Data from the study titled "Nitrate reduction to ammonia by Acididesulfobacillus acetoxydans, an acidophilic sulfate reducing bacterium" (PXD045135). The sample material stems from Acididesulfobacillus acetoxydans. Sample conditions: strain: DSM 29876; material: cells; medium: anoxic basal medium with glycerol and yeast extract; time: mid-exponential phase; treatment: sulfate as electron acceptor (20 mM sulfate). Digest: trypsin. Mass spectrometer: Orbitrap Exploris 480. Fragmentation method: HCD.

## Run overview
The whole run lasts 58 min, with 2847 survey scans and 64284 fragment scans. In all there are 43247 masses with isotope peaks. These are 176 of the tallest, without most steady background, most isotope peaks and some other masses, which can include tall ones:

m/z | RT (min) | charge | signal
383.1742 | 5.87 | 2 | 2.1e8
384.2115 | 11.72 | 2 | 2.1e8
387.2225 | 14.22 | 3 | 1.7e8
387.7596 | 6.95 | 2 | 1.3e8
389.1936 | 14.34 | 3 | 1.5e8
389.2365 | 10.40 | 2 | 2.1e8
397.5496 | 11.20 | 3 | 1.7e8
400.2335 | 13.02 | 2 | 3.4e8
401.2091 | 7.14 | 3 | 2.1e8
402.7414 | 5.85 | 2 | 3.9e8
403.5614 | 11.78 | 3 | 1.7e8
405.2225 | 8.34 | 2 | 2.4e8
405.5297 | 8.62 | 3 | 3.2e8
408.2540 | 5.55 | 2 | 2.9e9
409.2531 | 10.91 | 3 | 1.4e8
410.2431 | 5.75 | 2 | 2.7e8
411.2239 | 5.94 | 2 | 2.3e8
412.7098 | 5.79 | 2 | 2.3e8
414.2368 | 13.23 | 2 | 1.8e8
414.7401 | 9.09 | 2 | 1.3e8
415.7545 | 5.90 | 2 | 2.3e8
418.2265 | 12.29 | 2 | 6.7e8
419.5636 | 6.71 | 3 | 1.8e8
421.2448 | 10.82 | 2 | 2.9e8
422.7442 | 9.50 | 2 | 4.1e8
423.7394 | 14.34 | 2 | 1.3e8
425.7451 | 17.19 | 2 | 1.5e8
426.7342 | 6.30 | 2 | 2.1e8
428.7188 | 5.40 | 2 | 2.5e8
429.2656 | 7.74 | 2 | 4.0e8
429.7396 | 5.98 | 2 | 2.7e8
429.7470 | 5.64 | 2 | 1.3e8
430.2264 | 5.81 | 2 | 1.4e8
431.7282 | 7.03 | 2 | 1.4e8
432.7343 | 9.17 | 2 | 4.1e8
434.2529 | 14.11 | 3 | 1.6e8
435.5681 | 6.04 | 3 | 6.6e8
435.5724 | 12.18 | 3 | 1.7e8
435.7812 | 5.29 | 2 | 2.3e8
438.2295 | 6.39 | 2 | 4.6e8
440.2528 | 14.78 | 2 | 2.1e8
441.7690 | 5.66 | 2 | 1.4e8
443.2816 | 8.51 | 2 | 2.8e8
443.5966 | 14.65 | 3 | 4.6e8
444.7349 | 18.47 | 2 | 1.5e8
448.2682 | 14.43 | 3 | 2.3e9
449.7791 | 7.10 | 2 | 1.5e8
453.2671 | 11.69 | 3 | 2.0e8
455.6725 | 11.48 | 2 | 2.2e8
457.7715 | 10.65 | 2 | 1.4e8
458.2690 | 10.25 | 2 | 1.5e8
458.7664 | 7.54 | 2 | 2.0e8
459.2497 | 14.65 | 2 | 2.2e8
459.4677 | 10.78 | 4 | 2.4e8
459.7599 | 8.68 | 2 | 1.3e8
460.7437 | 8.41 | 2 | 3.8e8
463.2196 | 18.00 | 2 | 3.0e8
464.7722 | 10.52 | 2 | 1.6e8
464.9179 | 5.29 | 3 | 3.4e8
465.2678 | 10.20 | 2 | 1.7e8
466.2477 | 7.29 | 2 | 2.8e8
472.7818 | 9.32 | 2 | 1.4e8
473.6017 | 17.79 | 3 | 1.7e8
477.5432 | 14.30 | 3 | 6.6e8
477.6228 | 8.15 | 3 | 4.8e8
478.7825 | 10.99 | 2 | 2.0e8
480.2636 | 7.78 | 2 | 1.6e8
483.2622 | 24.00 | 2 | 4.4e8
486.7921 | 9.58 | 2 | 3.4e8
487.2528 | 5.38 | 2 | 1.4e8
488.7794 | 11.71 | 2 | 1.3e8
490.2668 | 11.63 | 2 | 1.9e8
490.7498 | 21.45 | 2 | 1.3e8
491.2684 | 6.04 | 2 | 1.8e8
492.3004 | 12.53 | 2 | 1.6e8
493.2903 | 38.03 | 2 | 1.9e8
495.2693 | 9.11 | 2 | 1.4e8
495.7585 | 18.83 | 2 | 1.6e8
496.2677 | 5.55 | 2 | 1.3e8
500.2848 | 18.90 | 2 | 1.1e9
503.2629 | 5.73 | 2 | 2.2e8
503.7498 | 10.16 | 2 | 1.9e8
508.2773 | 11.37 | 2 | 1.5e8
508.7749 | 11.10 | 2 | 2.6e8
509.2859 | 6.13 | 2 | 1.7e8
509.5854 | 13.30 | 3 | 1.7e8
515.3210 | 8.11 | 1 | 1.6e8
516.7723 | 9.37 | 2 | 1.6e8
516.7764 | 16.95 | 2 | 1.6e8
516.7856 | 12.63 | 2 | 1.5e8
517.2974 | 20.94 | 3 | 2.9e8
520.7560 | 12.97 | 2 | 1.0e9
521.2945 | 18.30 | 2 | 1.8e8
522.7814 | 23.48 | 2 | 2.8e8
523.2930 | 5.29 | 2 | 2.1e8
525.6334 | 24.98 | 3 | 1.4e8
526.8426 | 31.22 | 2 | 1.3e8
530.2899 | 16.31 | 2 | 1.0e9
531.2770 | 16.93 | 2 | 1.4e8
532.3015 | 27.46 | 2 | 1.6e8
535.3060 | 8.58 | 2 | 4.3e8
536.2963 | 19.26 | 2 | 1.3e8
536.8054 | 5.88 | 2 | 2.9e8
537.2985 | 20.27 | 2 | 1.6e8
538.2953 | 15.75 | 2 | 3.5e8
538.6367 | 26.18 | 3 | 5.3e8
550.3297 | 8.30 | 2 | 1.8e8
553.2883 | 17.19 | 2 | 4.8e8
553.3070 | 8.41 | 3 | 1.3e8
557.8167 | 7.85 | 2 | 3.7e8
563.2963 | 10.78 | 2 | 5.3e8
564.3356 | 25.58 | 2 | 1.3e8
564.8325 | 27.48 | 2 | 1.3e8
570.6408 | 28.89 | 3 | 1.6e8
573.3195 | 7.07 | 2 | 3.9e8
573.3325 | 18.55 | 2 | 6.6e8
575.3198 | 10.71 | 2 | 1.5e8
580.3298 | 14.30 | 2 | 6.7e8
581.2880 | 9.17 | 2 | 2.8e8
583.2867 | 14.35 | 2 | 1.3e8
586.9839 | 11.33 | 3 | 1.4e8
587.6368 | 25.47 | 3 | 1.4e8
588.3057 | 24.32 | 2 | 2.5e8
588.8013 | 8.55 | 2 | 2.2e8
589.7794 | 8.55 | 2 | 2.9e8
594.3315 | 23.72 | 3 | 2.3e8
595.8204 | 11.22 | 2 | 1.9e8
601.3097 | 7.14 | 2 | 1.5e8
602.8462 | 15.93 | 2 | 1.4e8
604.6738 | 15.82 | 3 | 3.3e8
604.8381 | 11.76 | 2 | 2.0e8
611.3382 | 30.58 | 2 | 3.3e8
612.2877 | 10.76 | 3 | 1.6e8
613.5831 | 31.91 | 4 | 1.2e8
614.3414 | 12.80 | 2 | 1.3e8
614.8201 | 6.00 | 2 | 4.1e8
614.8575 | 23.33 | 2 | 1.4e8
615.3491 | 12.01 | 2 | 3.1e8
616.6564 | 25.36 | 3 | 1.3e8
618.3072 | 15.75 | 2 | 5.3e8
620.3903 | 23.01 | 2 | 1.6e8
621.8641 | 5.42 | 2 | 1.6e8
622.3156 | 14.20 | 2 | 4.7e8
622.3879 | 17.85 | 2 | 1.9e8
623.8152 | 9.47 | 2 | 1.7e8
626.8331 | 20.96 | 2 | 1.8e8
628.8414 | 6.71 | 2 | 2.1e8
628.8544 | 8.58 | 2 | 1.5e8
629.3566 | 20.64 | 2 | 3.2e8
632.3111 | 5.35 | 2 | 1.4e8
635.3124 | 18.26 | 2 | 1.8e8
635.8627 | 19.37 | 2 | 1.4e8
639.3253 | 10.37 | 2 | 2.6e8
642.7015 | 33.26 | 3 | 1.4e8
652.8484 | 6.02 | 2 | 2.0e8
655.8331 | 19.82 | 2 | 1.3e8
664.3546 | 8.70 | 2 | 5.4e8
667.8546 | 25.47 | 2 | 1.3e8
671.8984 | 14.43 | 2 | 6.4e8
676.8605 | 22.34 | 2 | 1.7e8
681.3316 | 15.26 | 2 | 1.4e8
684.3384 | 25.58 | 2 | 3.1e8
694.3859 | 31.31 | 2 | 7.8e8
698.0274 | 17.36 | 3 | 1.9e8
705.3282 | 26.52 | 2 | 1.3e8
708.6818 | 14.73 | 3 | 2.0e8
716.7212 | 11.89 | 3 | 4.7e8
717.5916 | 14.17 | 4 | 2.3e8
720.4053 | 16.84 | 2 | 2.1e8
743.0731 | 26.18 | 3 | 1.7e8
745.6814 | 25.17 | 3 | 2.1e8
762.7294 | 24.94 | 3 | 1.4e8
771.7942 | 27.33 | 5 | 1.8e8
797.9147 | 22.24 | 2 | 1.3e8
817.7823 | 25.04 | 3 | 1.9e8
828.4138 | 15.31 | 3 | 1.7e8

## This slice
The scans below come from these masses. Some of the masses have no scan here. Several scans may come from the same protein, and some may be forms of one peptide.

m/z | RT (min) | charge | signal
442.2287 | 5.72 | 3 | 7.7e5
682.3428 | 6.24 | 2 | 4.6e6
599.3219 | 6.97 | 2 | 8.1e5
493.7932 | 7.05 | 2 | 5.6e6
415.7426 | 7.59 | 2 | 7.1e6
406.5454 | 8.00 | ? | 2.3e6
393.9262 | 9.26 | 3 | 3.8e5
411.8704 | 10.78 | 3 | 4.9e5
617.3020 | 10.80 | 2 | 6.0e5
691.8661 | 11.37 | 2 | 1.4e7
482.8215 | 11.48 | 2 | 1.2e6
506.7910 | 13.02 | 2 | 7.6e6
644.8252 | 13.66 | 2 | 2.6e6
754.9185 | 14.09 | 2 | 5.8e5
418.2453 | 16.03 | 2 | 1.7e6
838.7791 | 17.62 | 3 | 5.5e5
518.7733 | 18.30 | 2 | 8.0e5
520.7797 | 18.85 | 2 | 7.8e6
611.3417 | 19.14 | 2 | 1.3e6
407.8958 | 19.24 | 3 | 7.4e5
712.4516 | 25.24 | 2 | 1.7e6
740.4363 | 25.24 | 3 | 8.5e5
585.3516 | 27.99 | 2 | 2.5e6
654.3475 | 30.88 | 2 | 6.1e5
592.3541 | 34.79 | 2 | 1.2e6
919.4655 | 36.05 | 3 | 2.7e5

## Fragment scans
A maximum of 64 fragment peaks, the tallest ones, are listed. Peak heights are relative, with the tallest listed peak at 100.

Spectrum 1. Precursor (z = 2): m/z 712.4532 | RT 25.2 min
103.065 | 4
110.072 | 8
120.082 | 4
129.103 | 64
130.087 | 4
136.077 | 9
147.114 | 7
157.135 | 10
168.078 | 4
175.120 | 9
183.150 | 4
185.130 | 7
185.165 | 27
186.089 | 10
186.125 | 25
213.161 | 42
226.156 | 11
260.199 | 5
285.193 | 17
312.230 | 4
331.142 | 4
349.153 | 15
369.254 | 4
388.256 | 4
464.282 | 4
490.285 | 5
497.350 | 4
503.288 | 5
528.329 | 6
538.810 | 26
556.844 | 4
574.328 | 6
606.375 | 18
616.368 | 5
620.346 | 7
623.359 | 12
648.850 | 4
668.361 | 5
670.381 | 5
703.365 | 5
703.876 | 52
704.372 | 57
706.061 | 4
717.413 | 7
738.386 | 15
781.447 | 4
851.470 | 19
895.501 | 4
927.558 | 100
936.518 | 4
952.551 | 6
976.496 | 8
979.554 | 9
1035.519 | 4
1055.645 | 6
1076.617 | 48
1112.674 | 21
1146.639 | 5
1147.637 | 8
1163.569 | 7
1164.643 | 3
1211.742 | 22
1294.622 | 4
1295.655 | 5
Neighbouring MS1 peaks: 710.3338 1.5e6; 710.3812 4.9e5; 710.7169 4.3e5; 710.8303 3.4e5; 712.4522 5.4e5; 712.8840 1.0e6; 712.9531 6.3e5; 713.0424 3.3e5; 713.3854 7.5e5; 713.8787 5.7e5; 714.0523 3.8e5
Peptide: LVVGKPLTLDQLK [99%]
From: 1-acyl-sn-glycerol-3-phosphate acyltransferase (DEACI_2599, A0A8S0VXL7)
Annotation: 927.558 = y8, 129.103 = y1-18, 213.161 = b2, 185.165 = a2, 1211.742 = y11, 1112.674 = y10, 606.375 = y11(2+), 285.193 = int. VGK, 147.114 = y1, 717.413 = y6, 528.329 = y9(2+), 1055.645 = y9, 503.288 = y4, 616.368 = y5, 260.199 = y2, 668.361 = int. PLTLDQ, 312.230 = b3, 369.254 = b4, 556.844 = y10(2+), 130.087 = y1-17, 464.282 = y8(2+), 388.256 = y3, 497.350 = b5
Looks chimeric with: QGYPKLDSITFR [z=2] - 175.120 = y1, 186.089 = b2, 349.153 = b3, 623.359 = y5, 738.386 = y6, 851.470 = y7, 1076.617 = y9

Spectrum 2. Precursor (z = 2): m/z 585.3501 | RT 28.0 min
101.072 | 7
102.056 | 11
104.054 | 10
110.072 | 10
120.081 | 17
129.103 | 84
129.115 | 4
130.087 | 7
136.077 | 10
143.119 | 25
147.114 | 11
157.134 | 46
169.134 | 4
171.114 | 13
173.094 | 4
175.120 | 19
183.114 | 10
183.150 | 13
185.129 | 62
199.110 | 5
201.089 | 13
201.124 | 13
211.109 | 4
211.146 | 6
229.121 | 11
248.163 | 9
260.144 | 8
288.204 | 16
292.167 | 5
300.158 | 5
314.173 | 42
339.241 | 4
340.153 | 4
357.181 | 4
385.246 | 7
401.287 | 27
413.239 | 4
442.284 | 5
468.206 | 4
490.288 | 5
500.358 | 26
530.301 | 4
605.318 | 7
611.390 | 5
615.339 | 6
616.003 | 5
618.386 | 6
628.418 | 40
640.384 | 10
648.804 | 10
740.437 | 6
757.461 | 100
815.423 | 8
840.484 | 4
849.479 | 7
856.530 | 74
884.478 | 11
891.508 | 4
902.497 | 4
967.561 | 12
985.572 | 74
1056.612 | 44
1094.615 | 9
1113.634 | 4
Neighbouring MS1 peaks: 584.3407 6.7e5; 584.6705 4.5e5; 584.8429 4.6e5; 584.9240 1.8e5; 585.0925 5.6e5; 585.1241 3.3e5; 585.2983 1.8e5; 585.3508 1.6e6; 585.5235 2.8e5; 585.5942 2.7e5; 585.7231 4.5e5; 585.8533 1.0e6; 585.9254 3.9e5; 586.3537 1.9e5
Peptide: LAEVEQVLLR [99%]
From: Alanine-tRNA ligase (DEACI_2567, A0A8S0Y3H2)
Annotation: 757.461 = y6, 985.572 = y8, 856.530 = y7, 185.129 = b2, 157.134 = a2, 1056.612 = y9, 314.173 = b3, 628.418 = y5, 401.287 = y3, 500.358 = y4, 175.120 = y1, 288.204 = y2, 201.124 = int. EV-28, 201.089 = int. AE, 967.561 = y8-18, 229.121 = int. EV, 102.056 = E immonium, 385.246 = a4, 101.072 = Q immonium, 740.437 = y6-17, 300.158 = int. AEV, 611.390 = y5-17, 413.239 = b4, 173.094 = int. AE-28, 129.115 = R immonium, 357.181 = int. VEQ, 211.109 = int. EV-18

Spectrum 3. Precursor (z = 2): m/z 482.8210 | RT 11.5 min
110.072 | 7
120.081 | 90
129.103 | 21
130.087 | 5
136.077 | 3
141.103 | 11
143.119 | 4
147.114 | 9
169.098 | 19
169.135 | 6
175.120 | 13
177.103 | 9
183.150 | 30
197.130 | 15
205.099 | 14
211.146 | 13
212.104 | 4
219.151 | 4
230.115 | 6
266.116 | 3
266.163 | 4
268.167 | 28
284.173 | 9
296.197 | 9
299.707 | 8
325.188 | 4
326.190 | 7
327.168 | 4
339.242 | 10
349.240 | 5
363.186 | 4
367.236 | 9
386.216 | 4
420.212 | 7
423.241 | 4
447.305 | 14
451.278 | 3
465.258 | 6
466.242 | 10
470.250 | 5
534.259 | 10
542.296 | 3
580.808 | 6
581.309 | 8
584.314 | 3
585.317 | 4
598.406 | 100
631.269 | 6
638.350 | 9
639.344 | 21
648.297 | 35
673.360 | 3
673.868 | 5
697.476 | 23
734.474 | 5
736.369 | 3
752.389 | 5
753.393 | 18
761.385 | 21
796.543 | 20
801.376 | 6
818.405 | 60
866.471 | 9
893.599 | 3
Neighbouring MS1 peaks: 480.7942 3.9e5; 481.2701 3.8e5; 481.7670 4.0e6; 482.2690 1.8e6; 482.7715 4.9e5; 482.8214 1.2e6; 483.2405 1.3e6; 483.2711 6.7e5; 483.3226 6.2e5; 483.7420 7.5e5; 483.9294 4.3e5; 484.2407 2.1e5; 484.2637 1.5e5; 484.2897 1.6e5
Peptide: APVVPVKVR [99%]
From: 1-acyl-sn-glycerol-3-phosphate acyltransferase (DEACI_2599, A0A8S0VXL7)
Annotation: 598.406 = y5, 268.167 = b3, 697.476 = y6, 796.543 = y7, 169.098 = b2, 447.305 = y8(2+), 175.120 = y1, 141.103 = a2, 339.242 = a4, 367.236 = b4, 296.197 = int. PVV, 299.707 = y5(2+), 349.240 = y6(2+), 893.599 = y8
Looks chimeric with: FGLNNGSEK [z=2] - 147.114 = y1, 205.099 = b2, 420.212 = y4, 534.259 = y5, 648.297 = y6, 761.385 = y7, 818.405 = y8

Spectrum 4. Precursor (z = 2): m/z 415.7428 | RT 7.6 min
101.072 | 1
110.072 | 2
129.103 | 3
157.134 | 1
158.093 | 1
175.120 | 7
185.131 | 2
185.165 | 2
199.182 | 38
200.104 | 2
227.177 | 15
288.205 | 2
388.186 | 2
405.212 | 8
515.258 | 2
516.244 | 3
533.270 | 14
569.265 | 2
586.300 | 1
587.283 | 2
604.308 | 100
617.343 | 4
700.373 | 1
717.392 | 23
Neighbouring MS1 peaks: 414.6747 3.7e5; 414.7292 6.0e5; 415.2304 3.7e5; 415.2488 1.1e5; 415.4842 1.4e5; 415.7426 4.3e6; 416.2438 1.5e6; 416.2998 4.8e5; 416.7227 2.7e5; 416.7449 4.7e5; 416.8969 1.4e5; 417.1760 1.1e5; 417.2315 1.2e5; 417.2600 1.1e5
Peptide: LLAQTER [99%]
From: Alanine-tRNA ligase (DEACI_2567, A0A8S0Y3H2)
Annotation: 604.308 = y5, 199.182 = a2, 717.392 = y6, 227.177 = b2, 533.270 = y4, 405.212 = y3, 175.120 = y1, 516.244 = y4-17, 388.186 = y3-17, 587.283 = y5-17, 200.104 = int. AQ, 515.258 = y4-18, 185.131 = int. LA, 586.300 = y5-18, 157.134 = int. LA-28, 158.093 = y1-17, 101.072 = Q immonium, 700.373 = y6-17

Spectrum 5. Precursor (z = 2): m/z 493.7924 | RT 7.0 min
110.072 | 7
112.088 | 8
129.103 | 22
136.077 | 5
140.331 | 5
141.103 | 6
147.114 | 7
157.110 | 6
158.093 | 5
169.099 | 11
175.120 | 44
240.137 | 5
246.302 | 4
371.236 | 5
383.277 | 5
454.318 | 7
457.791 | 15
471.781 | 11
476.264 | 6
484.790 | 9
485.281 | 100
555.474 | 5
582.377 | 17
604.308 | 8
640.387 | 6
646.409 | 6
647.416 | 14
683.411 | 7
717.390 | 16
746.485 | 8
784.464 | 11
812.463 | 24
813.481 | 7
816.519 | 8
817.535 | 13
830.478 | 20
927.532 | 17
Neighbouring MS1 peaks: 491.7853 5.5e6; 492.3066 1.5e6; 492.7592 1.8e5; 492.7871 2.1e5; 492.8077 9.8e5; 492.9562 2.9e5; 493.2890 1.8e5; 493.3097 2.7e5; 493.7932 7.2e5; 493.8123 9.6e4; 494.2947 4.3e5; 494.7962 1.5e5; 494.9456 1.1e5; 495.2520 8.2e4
Relative to scan 4, this peptide measures about 156.10 Da heavier. Recurring here: scan 4's y1, y5 and y6. Moved by the same mass: scan 4's b2 to 383.277 (b3 here).
Peptide: RLLAQTER [99%]
From: Alanine-tRNA ligase (DEACI_2567, A0A8S0Y3H2)
Annotation: 485.281 = precursor-17(2+), 175.120 = y1, 812.463 = b7, 830.478 = y7, 582.377 = b5, 717.390 = y6, 484.790 = precursor-18(2+), 604.308 = y5, 112.088 = R-17 immonium, 683.411 = b6, 454.318 = b4, 157.110 = y1-18, 158.093 = y1-17, 383.277 = b3

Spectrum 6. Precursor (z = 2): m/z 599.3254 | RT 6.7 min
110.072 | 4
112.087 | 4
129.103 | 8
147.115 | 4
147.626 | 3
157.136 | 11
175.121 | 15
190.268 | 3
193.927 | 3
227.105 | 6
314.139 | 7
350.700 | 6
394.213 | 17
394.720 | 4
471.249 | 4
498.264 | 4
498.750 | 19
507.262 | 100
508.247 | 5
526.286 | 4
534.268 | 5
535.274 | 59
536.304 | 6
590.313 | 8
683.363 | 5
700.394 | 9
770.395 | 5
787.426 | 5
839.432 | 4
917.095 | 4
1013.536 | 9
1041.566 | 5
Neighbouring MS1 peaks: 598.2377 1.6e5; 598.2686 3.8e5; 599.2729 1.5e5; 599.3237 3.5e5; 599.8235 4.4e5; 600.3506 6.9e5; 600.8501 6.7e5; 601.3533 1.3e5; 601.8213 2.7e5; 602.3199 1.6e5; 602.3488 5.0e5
Peptide: ALPESPGASGRR [80%]
From: tRNA (guanine-N(1)-)-methyltransferase (trmD, A0A8S0X0Q5), if the peptide is right
Annotation: 507.262 = y10(2+), 498.750 = y10-17(2+), 394.213 = y8(2+), 175.121 = y1, 157.136 = a2, 700.394 = y7, 314.139 = int. PES, 350.700 = y7(2+), 227.105 = int. PE, 770.395 = y8-17, 683.363 = y7-17, 787.426 = y8, 498.264 = b5, 112.087 = R-17 immonium

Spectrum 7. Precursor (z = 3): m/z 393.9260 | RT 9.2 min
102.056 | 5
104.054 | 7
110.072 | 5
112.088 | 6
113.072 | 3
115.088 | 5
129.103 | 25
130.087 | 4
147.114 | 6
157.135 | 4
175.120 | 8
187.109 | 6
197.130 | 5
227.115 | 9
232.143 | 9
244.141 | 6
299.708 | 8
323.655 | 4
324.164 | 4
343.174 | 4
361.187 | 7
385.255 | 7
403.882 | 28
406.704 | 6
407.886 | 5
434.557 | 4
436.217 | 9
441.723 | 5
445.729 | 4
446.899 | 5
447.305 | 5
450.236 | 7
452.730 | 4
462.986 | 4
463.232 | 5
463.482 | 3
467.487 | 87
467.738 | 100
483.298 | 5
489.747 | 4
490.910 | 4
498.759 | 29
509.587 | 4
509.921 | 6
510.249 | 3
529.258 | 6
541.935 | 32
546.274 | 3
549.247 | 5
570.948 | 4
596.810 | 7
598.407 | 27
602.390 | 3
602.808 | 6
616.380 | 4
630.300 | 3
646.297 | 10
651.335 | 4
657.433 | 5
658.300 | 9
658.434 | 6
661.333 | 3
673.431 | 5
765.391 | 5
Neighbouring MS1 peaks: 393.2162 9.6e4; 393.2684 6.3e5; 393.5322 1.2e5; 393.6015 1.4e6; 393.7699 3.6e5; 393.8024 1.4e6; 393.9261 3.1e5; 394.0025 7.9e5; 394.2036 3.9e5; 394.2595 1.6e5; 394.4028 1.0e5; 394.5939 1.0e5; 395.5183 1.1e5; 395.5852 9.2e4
Compared with scan 3, this peptide measures about 215.13 Da heavier. Recurring here: that scan's y1, y5, y5(2+) and y8(2+). Shifted by that mass: that scan's b3 to 483.298 (b5 here).
Peptide: SKAPVVPVKVR [90%]
From: 1-acyl-sn-glycerol-3-phosphate acyltransferase (DEACI_2599, A0A8S0VXL7)
Annotation: 598.407 = y5, 299.708 = y5(2+), 175.120 = y1, 385.255 = y3-17, 112.088 = R-17 immonium, 483.298 = b5, 447.305 = y8(2+)

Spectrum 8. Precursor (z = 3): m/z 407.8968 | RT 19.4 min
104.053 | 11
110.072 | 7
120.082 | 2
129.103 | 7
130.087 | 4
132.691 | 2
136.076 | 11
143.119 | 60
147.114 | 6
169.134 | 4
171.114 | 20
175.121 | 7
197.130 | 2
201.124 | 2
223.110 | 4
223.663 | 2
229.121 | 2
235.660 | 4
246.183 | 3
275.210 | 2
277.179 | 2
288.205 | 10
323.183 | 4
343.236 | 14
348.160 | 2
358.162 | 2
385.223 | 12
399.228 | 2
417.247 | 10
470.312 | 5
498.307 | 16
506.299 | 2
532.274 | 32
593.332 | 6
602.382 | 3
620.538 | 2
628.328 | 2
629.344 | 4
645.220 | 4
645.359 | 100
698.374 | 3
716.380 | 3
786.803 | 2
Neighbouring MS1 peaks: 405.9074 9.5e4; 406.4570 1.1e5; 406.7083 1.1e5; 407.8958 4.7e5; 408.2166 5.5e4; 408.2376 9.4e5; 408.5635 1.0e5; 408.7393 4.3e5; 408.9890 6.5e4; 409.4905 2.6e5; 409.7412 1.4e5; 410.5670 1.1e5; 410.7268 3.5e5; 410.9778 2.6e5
Peptide: IRDIMSYPVK [99%]
From: Alanine-tRNA ligase (DEACI_2567, A0A8S0Y3H2)
Annotation: 498.307 = b4, 343.236 = y3, 385.223 = b3, 136.076 = Y immonium, 104.053 = M immonium, 129.103 = y1-18, 593.332 = y5, 147.114 = y1, 470.312 = a4, 629.344 = b5, 130.087 = y1-17, 246.183 = y2, 716.380 = b6, 698.374 = b6-18, 348.160 = int. SYP, 506.299 = y4

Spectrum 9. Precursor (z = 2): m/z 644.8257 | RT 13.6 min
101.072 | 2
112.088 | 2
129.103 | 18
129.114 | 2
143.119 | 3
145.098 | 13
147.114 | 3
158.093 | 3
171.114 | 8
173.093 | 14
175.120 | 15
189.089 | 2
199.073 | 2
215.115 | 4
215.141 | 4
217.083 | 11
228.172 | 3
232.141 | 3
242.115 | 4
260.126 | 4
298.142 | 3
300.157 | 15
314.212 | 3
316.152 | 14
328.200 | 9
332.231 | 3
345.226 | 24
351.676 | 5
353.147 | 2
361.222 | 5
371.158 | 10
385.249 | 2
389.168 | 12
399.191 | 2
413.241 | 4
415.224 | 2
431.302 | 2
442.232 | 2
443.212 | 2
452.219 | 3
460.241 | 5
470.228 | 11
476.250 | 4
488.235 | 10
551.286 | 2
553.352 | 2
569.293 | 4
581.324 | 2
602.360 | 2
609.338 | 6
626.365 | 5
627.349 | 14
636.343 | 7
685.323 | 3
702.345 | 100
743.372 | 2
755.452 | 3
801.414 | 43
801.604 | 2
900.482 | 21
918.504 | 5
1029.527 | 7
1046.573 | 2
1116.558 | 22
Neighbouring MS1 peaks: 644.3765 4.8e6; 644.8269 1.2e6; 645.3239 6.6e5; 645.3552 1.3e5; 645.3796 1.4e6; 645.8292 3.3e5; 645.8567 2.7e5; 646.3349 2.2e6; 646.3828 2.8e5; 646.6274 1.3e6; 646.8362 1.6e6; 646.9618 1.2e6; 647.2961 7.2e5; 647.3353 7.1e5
Peptide: TASEVVPEDVSR [99%]
From: Alanine-tRNA ligase (DEACI_2567, A0A8S0Y3H2)
Annotation: 702.345 = y6, 801.414 = y7, 1116.558 = y10, 900.482 = y8, 175.120 = y1, 316.152 = int. SEV, 173.093 = b2, 145.098 = a2, 389.168 = b4, 470.228 = b5-18, 217.083 = int. SE, 371.158 = b4-18, 488.235 = b5, 1029.527 = y9, 460.241 = a5, 361.222 = y3, 351.676 = y6(2+), 260.126 = b3, 242.115 = b3-18, 569.293 = b6-18, 476.250 = y4, 685.323 = y6-17, 158.093 = y1-17, 298.142 = int. SEV-18, 189.089 = int. SE-28, 415.224 = int. SEVV, 129.114 = R immonium, 199.073 = int. SE-18, 112.088 = R-17 immonium, 442.232 = y8-17(2+)

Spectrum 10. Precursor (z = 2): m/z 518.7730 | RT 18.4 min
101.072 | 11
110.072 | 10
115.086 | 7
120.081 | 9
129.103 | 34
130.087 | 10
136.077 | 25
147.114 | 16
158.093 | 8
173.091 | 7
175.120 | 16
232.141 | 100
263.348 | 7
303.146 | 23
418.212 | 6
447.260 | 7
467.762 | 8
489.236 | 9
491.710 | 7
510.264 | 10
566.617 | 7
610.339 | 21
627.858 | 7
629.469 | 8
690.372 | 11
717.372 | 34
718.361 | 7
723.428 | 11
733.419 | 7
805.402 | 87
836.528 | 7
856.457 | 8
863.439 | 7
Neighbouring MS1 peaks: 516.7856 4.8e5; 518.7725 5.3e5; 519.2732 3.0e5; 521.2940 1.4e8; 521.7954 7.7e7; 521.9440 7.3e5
Peptide: YRWLADGR [99%]
From: 1-acylglycerophosphocholine O-acyltransferase (DEACI_0621, A0A8S0XB35)
Annotation: 232.141 = y2, 805.402 = b6, 717.372 = y6, 136.077 = Y immonium, 303.146 = b2-17, 175.120 = y1, 690.372 = b5, 510.264 = precursor-17(2+), 856.457 = y7-17, 158.093 = y1-17, 418.212 = y4

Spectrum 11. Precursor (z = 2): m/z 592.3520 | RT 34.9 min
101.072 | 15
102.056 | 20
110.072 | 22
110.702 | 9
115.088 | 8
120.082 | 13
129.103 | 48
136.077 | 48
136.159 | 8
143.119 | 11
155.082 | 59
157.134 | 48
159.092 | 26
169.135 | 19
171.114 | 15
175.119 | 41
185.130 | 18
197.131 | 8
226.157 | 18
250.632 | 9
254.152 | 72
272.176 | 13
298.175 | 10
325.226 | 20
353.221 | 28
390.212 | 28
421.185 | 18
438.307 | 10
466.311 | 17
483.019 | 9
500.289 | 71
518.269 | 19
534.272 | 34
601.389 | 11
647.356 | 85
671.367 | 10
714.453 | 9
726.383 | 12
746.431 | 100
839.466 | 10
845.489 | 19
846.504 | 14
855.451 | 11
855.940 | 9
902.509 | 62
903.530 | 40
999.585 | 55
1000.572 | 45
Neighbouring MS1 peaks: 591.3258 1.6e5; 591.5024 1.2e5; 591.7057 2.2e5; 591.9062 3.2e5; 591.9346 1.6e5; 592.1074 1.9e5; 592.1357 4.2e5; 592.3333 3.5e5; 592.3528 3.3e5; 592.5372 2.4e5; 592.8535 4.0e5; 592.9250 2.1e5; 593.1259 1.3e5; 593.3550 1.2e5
Peptide: ALPGVVLIMDR [99%]
From: 1-acyl-sn-glycerol-3-phosphate acyltransferase (DEACI_2599, A0A8S0VXL7)
Annotation: 746.431 = y6, 647.356 = y5, 254.152 = int. PGV, 500.289 = y9(2+), 902.509 = y8, 155.082 = int. PG, 999.585 = y9, 157.134 = a2, 175.119 = y1, 534.272 = y4, 353.221 = int. PGVV, 845.489 = y7, 185.130 = b2, 421.185 = y3

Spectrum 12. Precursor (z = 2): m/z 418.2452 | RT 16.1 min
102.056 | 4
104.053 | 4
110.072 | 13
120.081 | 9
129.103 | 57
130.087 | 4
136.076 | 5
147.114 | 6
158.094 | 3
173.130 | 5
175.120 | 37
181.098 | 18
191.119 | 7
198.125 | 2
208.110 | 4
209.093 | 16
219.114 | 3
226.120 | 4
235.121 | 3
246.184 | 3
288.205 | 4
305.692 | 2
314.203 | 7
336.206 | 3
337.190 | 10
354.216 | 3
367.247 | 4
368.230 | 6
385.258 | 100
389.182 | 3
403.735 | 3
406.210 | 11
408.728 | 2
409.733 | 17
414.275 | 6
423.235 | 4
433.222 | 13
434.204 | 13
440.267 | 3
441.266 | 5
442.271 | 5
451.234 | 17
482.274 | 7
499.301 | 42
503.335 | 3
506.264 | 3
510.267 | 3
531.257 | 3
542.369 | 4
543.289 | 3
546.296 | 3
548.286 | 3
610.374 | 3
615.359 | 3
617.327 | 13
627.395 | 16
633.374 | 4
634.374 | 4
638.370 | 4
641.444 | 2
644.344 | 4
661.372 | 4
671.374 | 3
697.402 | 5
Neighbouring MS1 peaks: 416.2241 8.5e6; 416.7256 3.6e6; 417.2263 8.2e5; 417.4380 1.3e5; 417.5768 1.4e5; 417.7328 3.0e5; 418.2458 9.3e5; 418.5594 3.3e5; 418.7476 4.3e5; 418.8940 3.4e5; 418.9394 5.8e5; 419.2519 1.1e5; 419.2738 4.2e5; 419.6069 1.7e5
Peptide: PQGAPPLR [60%]; else PQGPAPLR [10%]
From: ATPase, AAA-type, core (DEACI_2611, A0A8S0X5U7), if the peptide is right
Annotation, taking the likeliest candidate: 385.258 = y3, 175.120 = y1, 451.234 = b5, 409.733 = precursor-17(2+), 209.093 = b2-17, 434.204 = b5-17, 433.222 = b5-18, 368.230 = y3-17, 288.205 = y2, 226.120 = b2, 423.235 = a5, 644.344 = b7-17, 367.247 = y3-18, 208.110 = b2-18, 633.374 = a7, 661.372 = b7, 158.094 = y1-17, 531.257 = b6-17, 610.374 = y6, 548.286 = b6, 305.692 = y6(2+), 198.125 = a2

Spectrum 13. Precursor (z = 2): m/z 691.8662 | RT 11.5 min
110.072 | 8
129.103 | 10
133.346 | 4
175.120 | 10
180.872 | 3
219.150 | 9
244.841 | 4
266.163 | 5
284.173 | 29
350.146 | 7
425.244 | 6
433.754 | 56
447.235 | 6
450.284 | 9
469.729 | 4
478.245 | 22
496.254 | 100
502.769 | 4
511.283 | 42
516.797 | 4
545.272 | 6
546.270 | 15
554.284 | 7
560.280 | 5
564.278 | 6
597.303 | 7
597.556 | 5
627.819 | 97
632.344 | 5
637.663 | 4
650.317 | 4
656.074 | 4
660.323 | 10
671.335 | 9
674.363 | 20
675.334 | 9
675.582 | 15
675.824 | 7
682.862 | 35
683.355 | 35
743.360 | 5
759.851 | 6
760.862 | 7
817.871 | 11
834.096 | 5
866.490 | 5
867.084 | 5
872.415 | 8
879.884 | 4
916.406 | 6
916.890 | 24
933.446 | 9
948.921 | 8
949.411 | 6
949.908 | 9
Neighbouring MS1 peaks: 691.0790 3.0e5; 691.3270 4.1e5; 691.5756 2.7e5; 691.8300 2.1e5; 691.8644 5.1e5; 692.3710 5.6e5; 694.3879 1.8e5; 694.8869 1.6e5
Peptide: none found

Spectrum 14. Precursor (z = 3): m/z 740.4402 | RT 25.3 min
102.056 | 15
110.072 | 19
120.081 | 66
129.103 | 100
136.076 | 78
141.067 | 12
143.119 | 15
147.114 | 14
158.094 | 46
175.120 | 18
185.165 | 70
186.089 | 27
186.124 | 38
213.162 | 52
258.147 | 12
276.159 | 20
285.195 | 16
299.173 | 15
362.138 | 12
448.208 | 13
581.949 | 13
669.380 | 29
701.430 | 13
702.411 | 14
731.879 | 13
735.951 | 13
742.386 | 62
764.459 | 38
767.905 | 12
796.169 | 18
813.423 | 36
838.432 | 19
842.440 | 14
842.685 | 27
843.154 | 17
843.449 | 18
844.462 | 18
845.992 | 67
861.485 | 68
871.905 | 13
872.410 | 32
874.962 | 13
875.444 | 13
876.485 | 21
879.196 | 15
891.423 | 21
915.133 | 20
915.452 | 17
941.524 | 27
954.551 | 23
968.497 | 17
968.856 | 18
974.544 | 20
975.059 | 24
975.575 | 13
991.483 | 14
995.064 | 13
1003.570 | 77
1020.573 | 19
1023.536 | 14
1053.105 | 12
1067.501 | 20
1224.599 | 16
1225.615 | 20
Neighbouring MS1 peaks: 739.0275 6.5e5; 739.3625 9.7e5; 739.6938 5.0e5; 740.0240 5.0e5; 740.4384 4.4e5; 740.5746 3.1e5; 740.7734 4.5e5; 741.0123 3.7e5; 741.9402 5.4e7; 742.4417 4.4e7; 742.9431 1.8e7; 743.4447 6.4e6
Peptide: LVVGKPLTLDQLKAPEGVANR as its M+1 isotope [90%]
From: 1-acyl-sn-glycerol-3-phosphate acyltransferase (DEACI_2599, A0A8S0VXL7)
Annotation: 1003.570 = y19(2+), 185.165 = a2, 861.485 = y16(2+), 742.386 = y7, 213.162 = b2, 158.094 = y1-17, 813.423 = y8, 941.524 = y9, 175.120 = y1, 285.195 = int. VGK, 102.056 = E immonium, 702.411 = y20(3+), 995.064 = y19-17(2+), 1053.105 = y20(2+)

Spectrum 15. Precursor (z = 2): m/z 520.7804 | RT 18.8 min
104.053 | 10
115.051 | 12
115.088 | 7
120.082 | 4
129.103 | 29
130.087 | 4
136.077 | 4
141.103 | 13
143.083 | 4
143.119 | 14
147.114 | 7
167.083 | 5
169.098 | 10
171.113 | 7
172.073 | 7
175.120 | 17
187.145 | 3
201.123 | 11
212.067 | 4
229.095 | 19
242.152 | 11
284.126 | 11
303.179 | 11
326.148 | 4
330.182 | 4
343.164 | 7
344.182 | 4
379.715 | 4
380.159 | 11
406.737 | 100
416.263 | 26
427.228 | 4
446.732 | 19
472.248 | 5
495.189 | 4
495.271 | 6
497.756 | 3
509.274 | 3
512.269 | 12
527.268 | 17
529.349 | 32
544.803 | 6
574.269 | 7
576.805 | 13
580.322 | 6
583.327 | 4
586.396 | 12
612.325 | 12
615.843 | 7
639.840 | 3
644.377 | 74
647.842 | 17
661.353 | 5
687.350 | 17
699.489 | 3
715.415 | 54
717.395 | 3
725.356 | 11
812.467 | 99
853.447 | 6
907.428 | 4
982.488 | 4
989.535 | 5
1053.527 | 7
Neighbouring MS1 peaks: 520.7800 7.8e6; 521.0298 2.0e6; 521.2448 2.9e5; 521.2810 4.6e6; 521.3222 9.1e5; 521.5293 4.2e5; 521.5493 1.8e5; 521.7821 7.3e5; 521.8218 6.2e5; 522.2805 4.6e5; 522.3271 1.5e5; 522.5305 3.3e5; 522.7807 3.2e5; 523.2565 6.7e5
Peptide: GGNPADILQR [99%]
From: Alanine-tRNA ligase (DEACI_2567, A0A8S0Y3H2)
Annotation: 406.737 = y7(2+), 812.467 = y7, 644.377 = y5, 715.415 = y6, 529.349 = y4, 416.263 = y3, 229.095 = b3, 175.120 = y1, 141.103 = int. PA-28, 115.051 = b2, 512.269 = precursor-17(2+), 303.179 = y2, 284.126 = int. PAD, 242.152 = int. LQ, 380.159 = b5-17, 169.098 = int. PA, 172.073 = int. GN, 326.148 = b4, 212.067 = b3-17, 495.189 = b6-17
Looks chimeric with: MNKAELVAAVAEKTDM[Oxidation]SKK [z=4] - 147.114 = y1, 574.269 = b5, 687.350 = b6, 725.356 = y6, 853.447 = y7, 982.488 = y8, 1053.527 = y9

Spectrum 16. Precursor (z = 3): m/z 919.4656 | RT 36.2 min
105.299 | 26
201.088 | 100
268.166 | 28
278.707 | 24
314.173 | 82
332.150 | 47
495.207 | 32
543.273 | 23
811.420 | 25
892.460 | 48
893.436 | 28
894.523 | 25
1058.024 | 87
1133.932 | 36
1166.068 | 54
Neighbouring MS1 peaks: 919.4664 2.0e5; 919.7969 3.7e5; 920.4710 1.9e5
Peptide: EAIITNPESLAEAVEGKTGTHIYPDT [60%]
From: Carbamate kinase (DEACI_0288, A0A8S0XD03), if the peptide is right
Annotation: 201.088 = b2, 1058.024 = y20(2+), 314.173 = b3, 892.460 = y17-18(2+), 332.150 = y3, 495.207 = y4

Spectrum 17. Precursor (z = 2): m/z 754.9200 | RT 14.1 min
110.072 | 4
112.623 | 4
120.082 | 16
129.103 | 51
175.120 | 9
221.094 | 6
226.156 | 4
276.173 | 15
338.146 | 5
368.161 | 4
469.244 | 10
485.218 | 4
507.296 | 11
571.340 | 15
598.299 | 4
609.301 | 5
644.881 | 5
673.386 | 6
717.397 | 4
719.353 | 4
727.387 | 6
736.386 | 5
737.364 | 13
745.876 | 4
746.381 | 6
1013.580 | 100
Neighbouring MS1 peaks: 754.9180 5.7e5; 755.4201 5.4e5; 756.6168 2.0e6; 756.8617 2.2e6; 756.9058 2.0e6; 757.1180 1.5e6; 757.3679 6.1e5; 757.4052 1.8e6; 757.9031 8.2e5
Peptide: YGFKPAKETAGALR [90%]
From: Alanine-tRNA ligase (DEACI_2567, A0A8S0Y3H2)
Annotation: 1013.580 = y10, 120.082 = F immonium, 276.173 = int. FK, 571.340 = y11(2+), 507.296 = y10(2+), 175.120 = y1, 673.386 = y13(2+), 221.094 = b2, 644.881 = y12(2+), 368.161 = b3, 717.397 = y7, 226.156 = int. KP

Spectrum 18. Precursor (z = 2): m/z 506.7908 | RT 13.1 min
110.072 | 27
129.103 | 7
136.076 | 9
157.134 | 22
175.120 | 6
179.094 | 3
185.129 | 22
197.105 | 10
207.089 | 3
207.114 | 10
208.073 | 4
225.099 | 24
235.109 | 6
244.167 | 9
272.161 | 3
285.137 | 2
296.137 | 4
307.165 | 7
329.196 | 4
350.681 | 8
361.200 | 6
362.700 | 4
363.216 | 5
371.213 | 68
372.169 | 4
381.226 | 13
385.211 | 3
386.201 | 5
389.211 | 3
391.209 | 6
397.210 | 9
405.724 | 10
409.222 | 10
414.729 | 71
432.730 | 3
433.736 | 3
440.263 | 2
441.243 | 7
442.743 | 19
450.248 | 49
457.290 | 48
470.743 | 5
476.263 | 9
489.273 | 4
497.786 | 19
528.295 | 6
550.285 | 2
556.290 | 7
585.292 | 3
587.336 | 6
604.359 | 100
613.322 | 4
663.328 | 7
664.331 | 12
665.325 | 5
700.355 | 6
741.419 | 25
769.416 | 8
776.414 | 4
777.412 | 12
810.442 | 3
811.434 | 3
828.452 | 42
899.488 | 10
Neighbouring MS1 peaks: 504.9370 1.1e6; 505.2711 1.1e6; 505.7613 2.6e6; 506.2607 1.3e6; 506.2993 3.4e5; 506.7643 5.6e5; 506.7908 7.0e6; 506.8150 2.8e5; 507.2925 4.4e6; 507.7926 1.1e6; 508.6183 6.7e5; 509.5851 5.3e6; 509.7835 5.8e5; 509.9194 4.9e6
Peptide: IEGLENIPK [65%]
From: 1-acyl-sn-glycerol-3-phosphate acyltransferase (DEACI_2599, A0A8S0VXL7), if the peptide is right
Annotation: 450.248 = y8(2+), 741.419 = a7, 497.786 = precursor-18(2+), 899.488 = y8, 244.167 = y2, 769.416 = b7, 441.243 = y8-18(2+), 129.103 = y1-18, 272.161 = a3

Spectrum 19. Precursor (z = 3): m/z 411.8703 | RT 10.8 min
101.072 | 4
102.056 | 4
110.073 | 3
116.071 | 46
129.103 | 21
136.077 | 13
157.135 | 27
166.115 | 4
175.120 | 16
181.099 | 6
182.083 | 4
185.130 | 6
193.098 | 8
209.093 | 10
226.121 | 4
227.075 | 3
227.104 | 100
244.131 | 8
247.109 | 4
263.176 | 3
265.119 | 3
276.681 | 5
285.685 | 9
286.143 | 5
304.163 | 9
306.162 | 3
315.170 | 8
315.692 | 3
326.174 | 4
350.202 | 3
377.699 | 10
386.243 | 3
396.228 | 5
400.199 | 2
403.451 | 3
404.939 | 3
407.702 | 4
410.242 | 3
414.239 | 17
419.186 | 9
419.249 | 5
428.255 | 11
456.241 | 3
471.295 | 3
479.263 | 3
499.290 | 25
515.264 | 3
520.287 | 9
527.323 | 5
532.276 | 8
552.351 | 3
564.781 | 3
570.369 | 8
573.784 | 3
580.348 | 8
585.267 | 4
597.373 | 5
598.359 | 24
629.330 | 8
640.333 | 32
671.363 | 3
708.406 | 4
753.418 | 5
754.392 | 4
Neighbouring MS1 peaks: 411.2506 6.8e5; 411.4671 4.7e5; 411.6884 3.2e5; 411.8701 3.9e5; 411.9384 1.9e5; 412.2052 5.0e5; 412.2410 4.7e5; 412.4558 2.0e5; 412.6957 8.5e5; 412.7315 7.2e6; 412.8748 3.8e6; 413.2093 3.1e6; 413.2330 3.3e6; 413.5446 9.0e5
Peptide: SPRDEETLMR [90%]
From: Alanine-tRNA ligase (DEACI_2567, A0A8S0Y3H2)
Annotation: 175.120 = y1, 520.287 = y4, 419.249 = y3, 102.056 = E immonium, 585.267 = b5, 306.162 = y2, 564.781 = y9-18(2+), 573.784 = y9(2+)

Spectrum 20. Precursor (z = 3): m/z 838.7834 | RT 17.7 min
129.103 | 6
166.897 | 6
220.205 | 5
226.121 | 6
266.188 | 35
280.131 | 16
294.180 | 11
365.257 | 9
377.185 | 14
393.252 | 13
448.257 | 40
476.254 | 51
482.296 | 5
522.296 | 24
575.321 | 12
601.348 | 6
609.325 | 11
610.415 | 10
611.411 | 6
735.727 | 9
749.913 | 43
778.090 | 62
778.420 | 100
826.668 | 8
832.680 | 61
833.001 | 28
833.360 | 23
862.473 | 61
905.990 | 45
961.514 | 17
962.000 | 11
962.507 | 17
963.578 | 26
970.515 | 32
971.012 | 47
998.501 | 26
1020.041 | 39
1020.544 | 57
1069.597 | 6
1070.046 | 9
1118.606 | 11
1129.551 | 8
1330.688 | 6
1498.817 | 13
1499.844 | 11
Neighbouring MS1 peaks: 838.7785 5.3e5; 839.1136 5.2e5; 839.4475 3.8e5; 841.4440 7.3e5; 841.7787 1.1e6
Peptide: [Gln->pyro-Glu]-QAPPVVESPQPAETHPQGAPPLRK [90%]
From: ATPase, AAA-type, core (DEACI_2611, A0A8S0X5U7)
Annotation: 778.420 = y22(3+) M+1, 778.090 = y22(3+), 862.473 = y16(2+), 1020.544 = y19(2+) M+1, 476.254 = b5, 971.012 = y18(2+) M+1, 905.990 = y17(2+), 749.913 = y14(2+), 448.257 = a5, 1020.041 = y19(2+), 970.515 = y18(2+), 963.578 = y9, 998.501 = b10-18, 522.296 = int. PPVVE, 962.507 = y18-17(2+) M+1, 961.514 = y18-18(2+), 280.131 = b3, 377.185 = b4, 393.252 = int. PPVV, 1498.817 = y14, 575.321 = b6, 609.325 = int. PPVVES, 962.000 = y18-17(2+), 610.415 = y5, 129.103 = y1-18, 226.121 = int. PQ, 601.348 = y11(2+), 482.296 = y9(2+)

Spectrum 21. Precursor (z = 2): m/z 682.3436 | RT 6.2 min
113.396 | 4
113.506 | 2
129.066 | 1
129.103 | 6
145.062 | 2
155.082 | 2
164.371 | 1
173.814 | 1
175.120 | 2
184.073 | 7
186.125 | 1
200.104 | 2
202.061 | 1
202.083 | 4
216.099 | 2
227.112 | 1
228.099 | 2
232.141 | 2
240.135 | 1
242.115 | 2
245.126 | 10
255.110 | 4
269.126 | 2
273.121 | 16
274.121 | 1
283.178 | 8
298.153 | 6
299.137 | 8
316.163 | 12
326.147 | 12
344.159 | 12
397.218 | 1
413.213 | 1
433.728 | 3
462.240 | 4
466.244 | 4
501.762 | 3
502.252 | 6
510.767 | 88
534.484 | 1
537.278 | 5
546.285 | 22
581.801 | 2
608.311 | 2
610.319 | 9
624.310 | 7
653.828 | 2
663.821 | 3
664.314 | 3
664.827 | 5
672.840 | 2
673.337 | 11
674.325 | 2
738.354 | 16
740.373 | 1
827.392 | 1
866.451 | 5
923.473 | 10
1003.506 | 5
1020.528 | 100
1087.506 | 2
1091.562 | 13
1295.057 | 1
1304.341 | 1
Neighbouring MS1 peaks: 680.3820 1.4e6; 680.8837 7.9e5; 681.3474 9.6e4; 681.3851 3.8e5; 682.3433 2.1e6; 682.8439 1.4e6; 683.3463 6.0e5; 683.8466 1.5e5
Peptide: GSGAAPGKNSASFGR [99%]
From: ATPase, AAA-type, core (DEACI_2611, A0A8S0X5U7)
Annotation: 1020.528 = y10, 510.767 = y10(2+), 546.285 = y11(2+), 738.354 = y7, 273.121 = b4, 1091.562 = y11, 316.163 = a5, 344.159 = b5, 326.147 = b5-18, 673.337 = precursor-18(2+), 923.473 = y9, 245.126 = a4, 610.319 = y13(2+), 283.178 = int. PGK, 624.310 = y6, 184.073 = b3-18, 502.252 = y10-17(2+), 1003.506 = y10-17, 866.451 = y8, 537.278 = y5, 462.240 = y9(2+), 202.083 = b3, 466.244 = y4, 255.110 = b4-18, 433.728 = y8(2+), 501.762 = y10-18(2+), 216.099 = int. SGA, 581.801 = y12(2+), 175.120 = y1, 653.828 = y14(2+), 155.082 = int. PG, 232.141 = y2, 200.104 = int. GAA, 145.062 = b2, 608.311 = b8-18, 740.373 = b9, 186.125 = int. GK, 129.066 = int. GA, 240.135 = int. AAP, 397.218 = int. PGKN

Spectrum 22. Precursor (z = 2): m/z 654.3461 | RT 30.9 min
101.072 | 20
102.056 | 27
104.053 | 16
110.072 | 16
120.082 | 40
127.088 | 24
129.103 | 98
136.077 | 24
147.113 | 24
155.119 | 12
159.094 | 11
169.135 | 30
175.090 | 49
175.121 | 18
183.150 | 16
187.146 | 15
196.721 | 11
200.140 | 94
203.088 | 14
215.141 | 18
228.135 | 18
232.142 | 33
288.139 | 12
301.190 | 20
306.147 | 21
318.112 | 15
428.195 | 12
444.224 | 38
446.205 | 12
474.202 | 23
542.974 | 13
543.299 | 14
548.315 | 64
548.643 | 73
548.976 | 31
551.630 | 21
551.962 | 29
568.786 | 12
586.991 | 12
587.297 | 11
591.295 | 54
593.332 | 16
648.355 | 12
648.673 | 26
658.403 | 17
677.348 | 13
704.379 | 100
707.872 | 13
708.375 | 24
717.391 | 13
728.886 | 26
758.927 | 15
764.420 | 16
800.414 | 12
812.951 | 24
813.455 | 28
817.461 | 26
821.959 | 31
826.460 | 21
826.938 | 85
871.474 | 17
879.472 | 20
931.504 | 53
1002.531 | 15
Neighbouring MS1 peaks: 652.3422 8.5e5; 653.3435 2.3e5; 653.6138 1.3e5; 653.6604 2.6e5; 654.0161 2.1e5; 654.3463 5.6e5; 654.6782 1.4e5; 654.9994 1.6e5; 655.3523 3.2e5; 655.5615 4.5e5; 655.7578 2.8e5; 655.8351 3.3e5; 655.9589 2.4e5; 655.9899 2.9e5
Peptide: FGTANILFPDGR [99%]
From: Alanine-tRNA ligase (DEACI_2567, A0A8S0Y3H2)
Annotation: 704.379 = y6, 591.295 = y5, 931.504 = y8, 120.082 = F immonium, 444.224 = y4, 232.142 = y2, 817.461 = y7, 474.202 = b5-17, 306.147 = b3, 175.121 = y1, 1002.531 = y9, 543.299 = y10-18(2+), 717.391 = b7, 288.139 = b3-18, 587.297 = b6-17

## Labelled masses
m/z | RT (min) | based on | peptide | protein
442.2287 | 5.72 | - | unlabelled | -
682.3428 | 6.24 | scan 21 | GSGAAPGKNSASFGR | ATPase, AAA-type, core (A0A8S0X5U7)
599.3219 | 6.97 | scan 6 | ALPESPGASGRR (uncertain) | trmD, if the peptide is right
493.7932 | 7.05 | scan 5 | RLLAQTER | Alanine-tRNA ligase (A0A8S0Y3H2)
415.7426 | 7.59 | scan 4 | LLAQTER | Alanine-tRNA ligase (A0A8S0Y3H2)
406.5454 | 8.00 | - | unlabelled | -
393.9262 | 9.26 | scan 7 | SKAPVVPVKVR | 1-acyl-sn-glycerol-3-phosphate acyltransferase (A0A8S0VXL7)
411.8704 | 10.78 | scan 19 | SPRDEETLMR | Alanine-tRNA ligase (A0A8S0Y3H2)
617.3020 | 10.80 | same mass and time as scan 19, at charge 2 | SPRDEETLMR | Alanine-tRNA ligase (A0A8S0Y3H2)
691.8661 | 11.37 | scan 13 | unlabelled | -
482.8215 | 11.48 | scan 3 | APVVPVKVR | 1-acyl-sn-glycerol-3-phosphate acyltransferase (A0A8S0VXL7)
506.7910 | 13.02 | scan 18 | IEGLENIPK (uncertain) | 1-acyl-sn-glycerol-3-phosphate acyltransferase (A0A8S0VXL7), if the peptide is right
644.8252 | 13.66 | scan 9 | TASEVVPEDVSR | Alanine-tRNA ligase (A0A8S0Y3H2)
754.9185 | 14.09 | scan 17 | YGFKPAKETAGALR | Alanine-tRNA ligase (A0A8S0Y3H2)
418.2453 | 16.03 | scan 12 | PQGAPPLR (uncertain) | ATPase, AAA-type, core (A0A8S0X5U7), if the peptide is right
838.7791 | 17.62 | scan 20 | [Gln->pyro-Glu]-QAPPVVESPQPAETHPQGAPPLRK | ATPase, AAA-type, core (A0A8S0X5U7)
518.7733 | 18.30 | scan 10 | YRWLADGR | 1-acylglycerophosphocholine O-acyltransferase (A0A8S0XB35)
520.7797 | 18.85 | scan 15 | GGNPADILQR | Alanine-tRNA ligase (A0A8S0Y3H2)
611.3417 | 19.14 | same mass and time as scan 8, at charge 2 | IRDIMSYPVK | Alanine-tRNA ligase (A0A8S0Y3H2)
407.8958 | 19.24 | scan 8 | IRDIMSYPVK | Alanine-tRNA ligase (A0A8S0Y3H2)
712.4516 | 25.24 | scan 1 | LVVGKPLTLDQLK | 1-acyl-sn-glycerol-3-phosphate acyltransferase (A0A8S0VXL7)
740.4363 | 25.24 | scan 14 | LVVGKPLTLDQLKAPEGVANR as its M+1 isotope | 1-acyl-sn-glycerol-3-phosphate acyltransferase (A0A8S0VXL7)
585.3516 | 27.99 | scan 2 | LAEVEQVLLR | Alanine-tRNA ligase (A0A8S0Y3H2)
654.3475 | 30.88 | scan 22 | FGTANILFPDGR | Alanine-tRNA ligase (A0A8S0Y3H2)
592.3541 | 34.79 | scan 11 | ALPGVVLIMDR | 1-acyl-sn-glycerol-3-phosphate acyltransferase (A0A8S0VXL7)
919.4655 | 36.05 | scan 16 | EAIITNPESLAEAVEGKTGTHIYPDT (uncertain) | Carbamate kinase (A0A8S0XD03), if the peptide is right

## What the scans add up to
- Scans 1, 3, 7, 11 and 14: 5 peptides of 1-acyl-sn-glycerol-3-phosphate acyltransferase (DEACI_2599, A0A8S0VXL7). These scans cover residues 123-144 and 159-179 of its 194 residues. Scan 18 may belong here too.
- Scans 2, 4, 5, 8, 9, 15, 17, 19 and 22: 9 peptides of Alanine-tRNA ligase (DEACI_2567, A0A8S0Y3H2). These scans cover residues 55-66, 285-294, 309-318, 326-335, 525-536, 628-641 and 836-853 of its 859 residues.
- Scans 20 and 21: 2 peptides of ATPase, AAA-type, core (DEACI_2611, A0A8S0X5U7). These scans cover residues 12-50 of its 328 residues. Scan 12 may belong here too.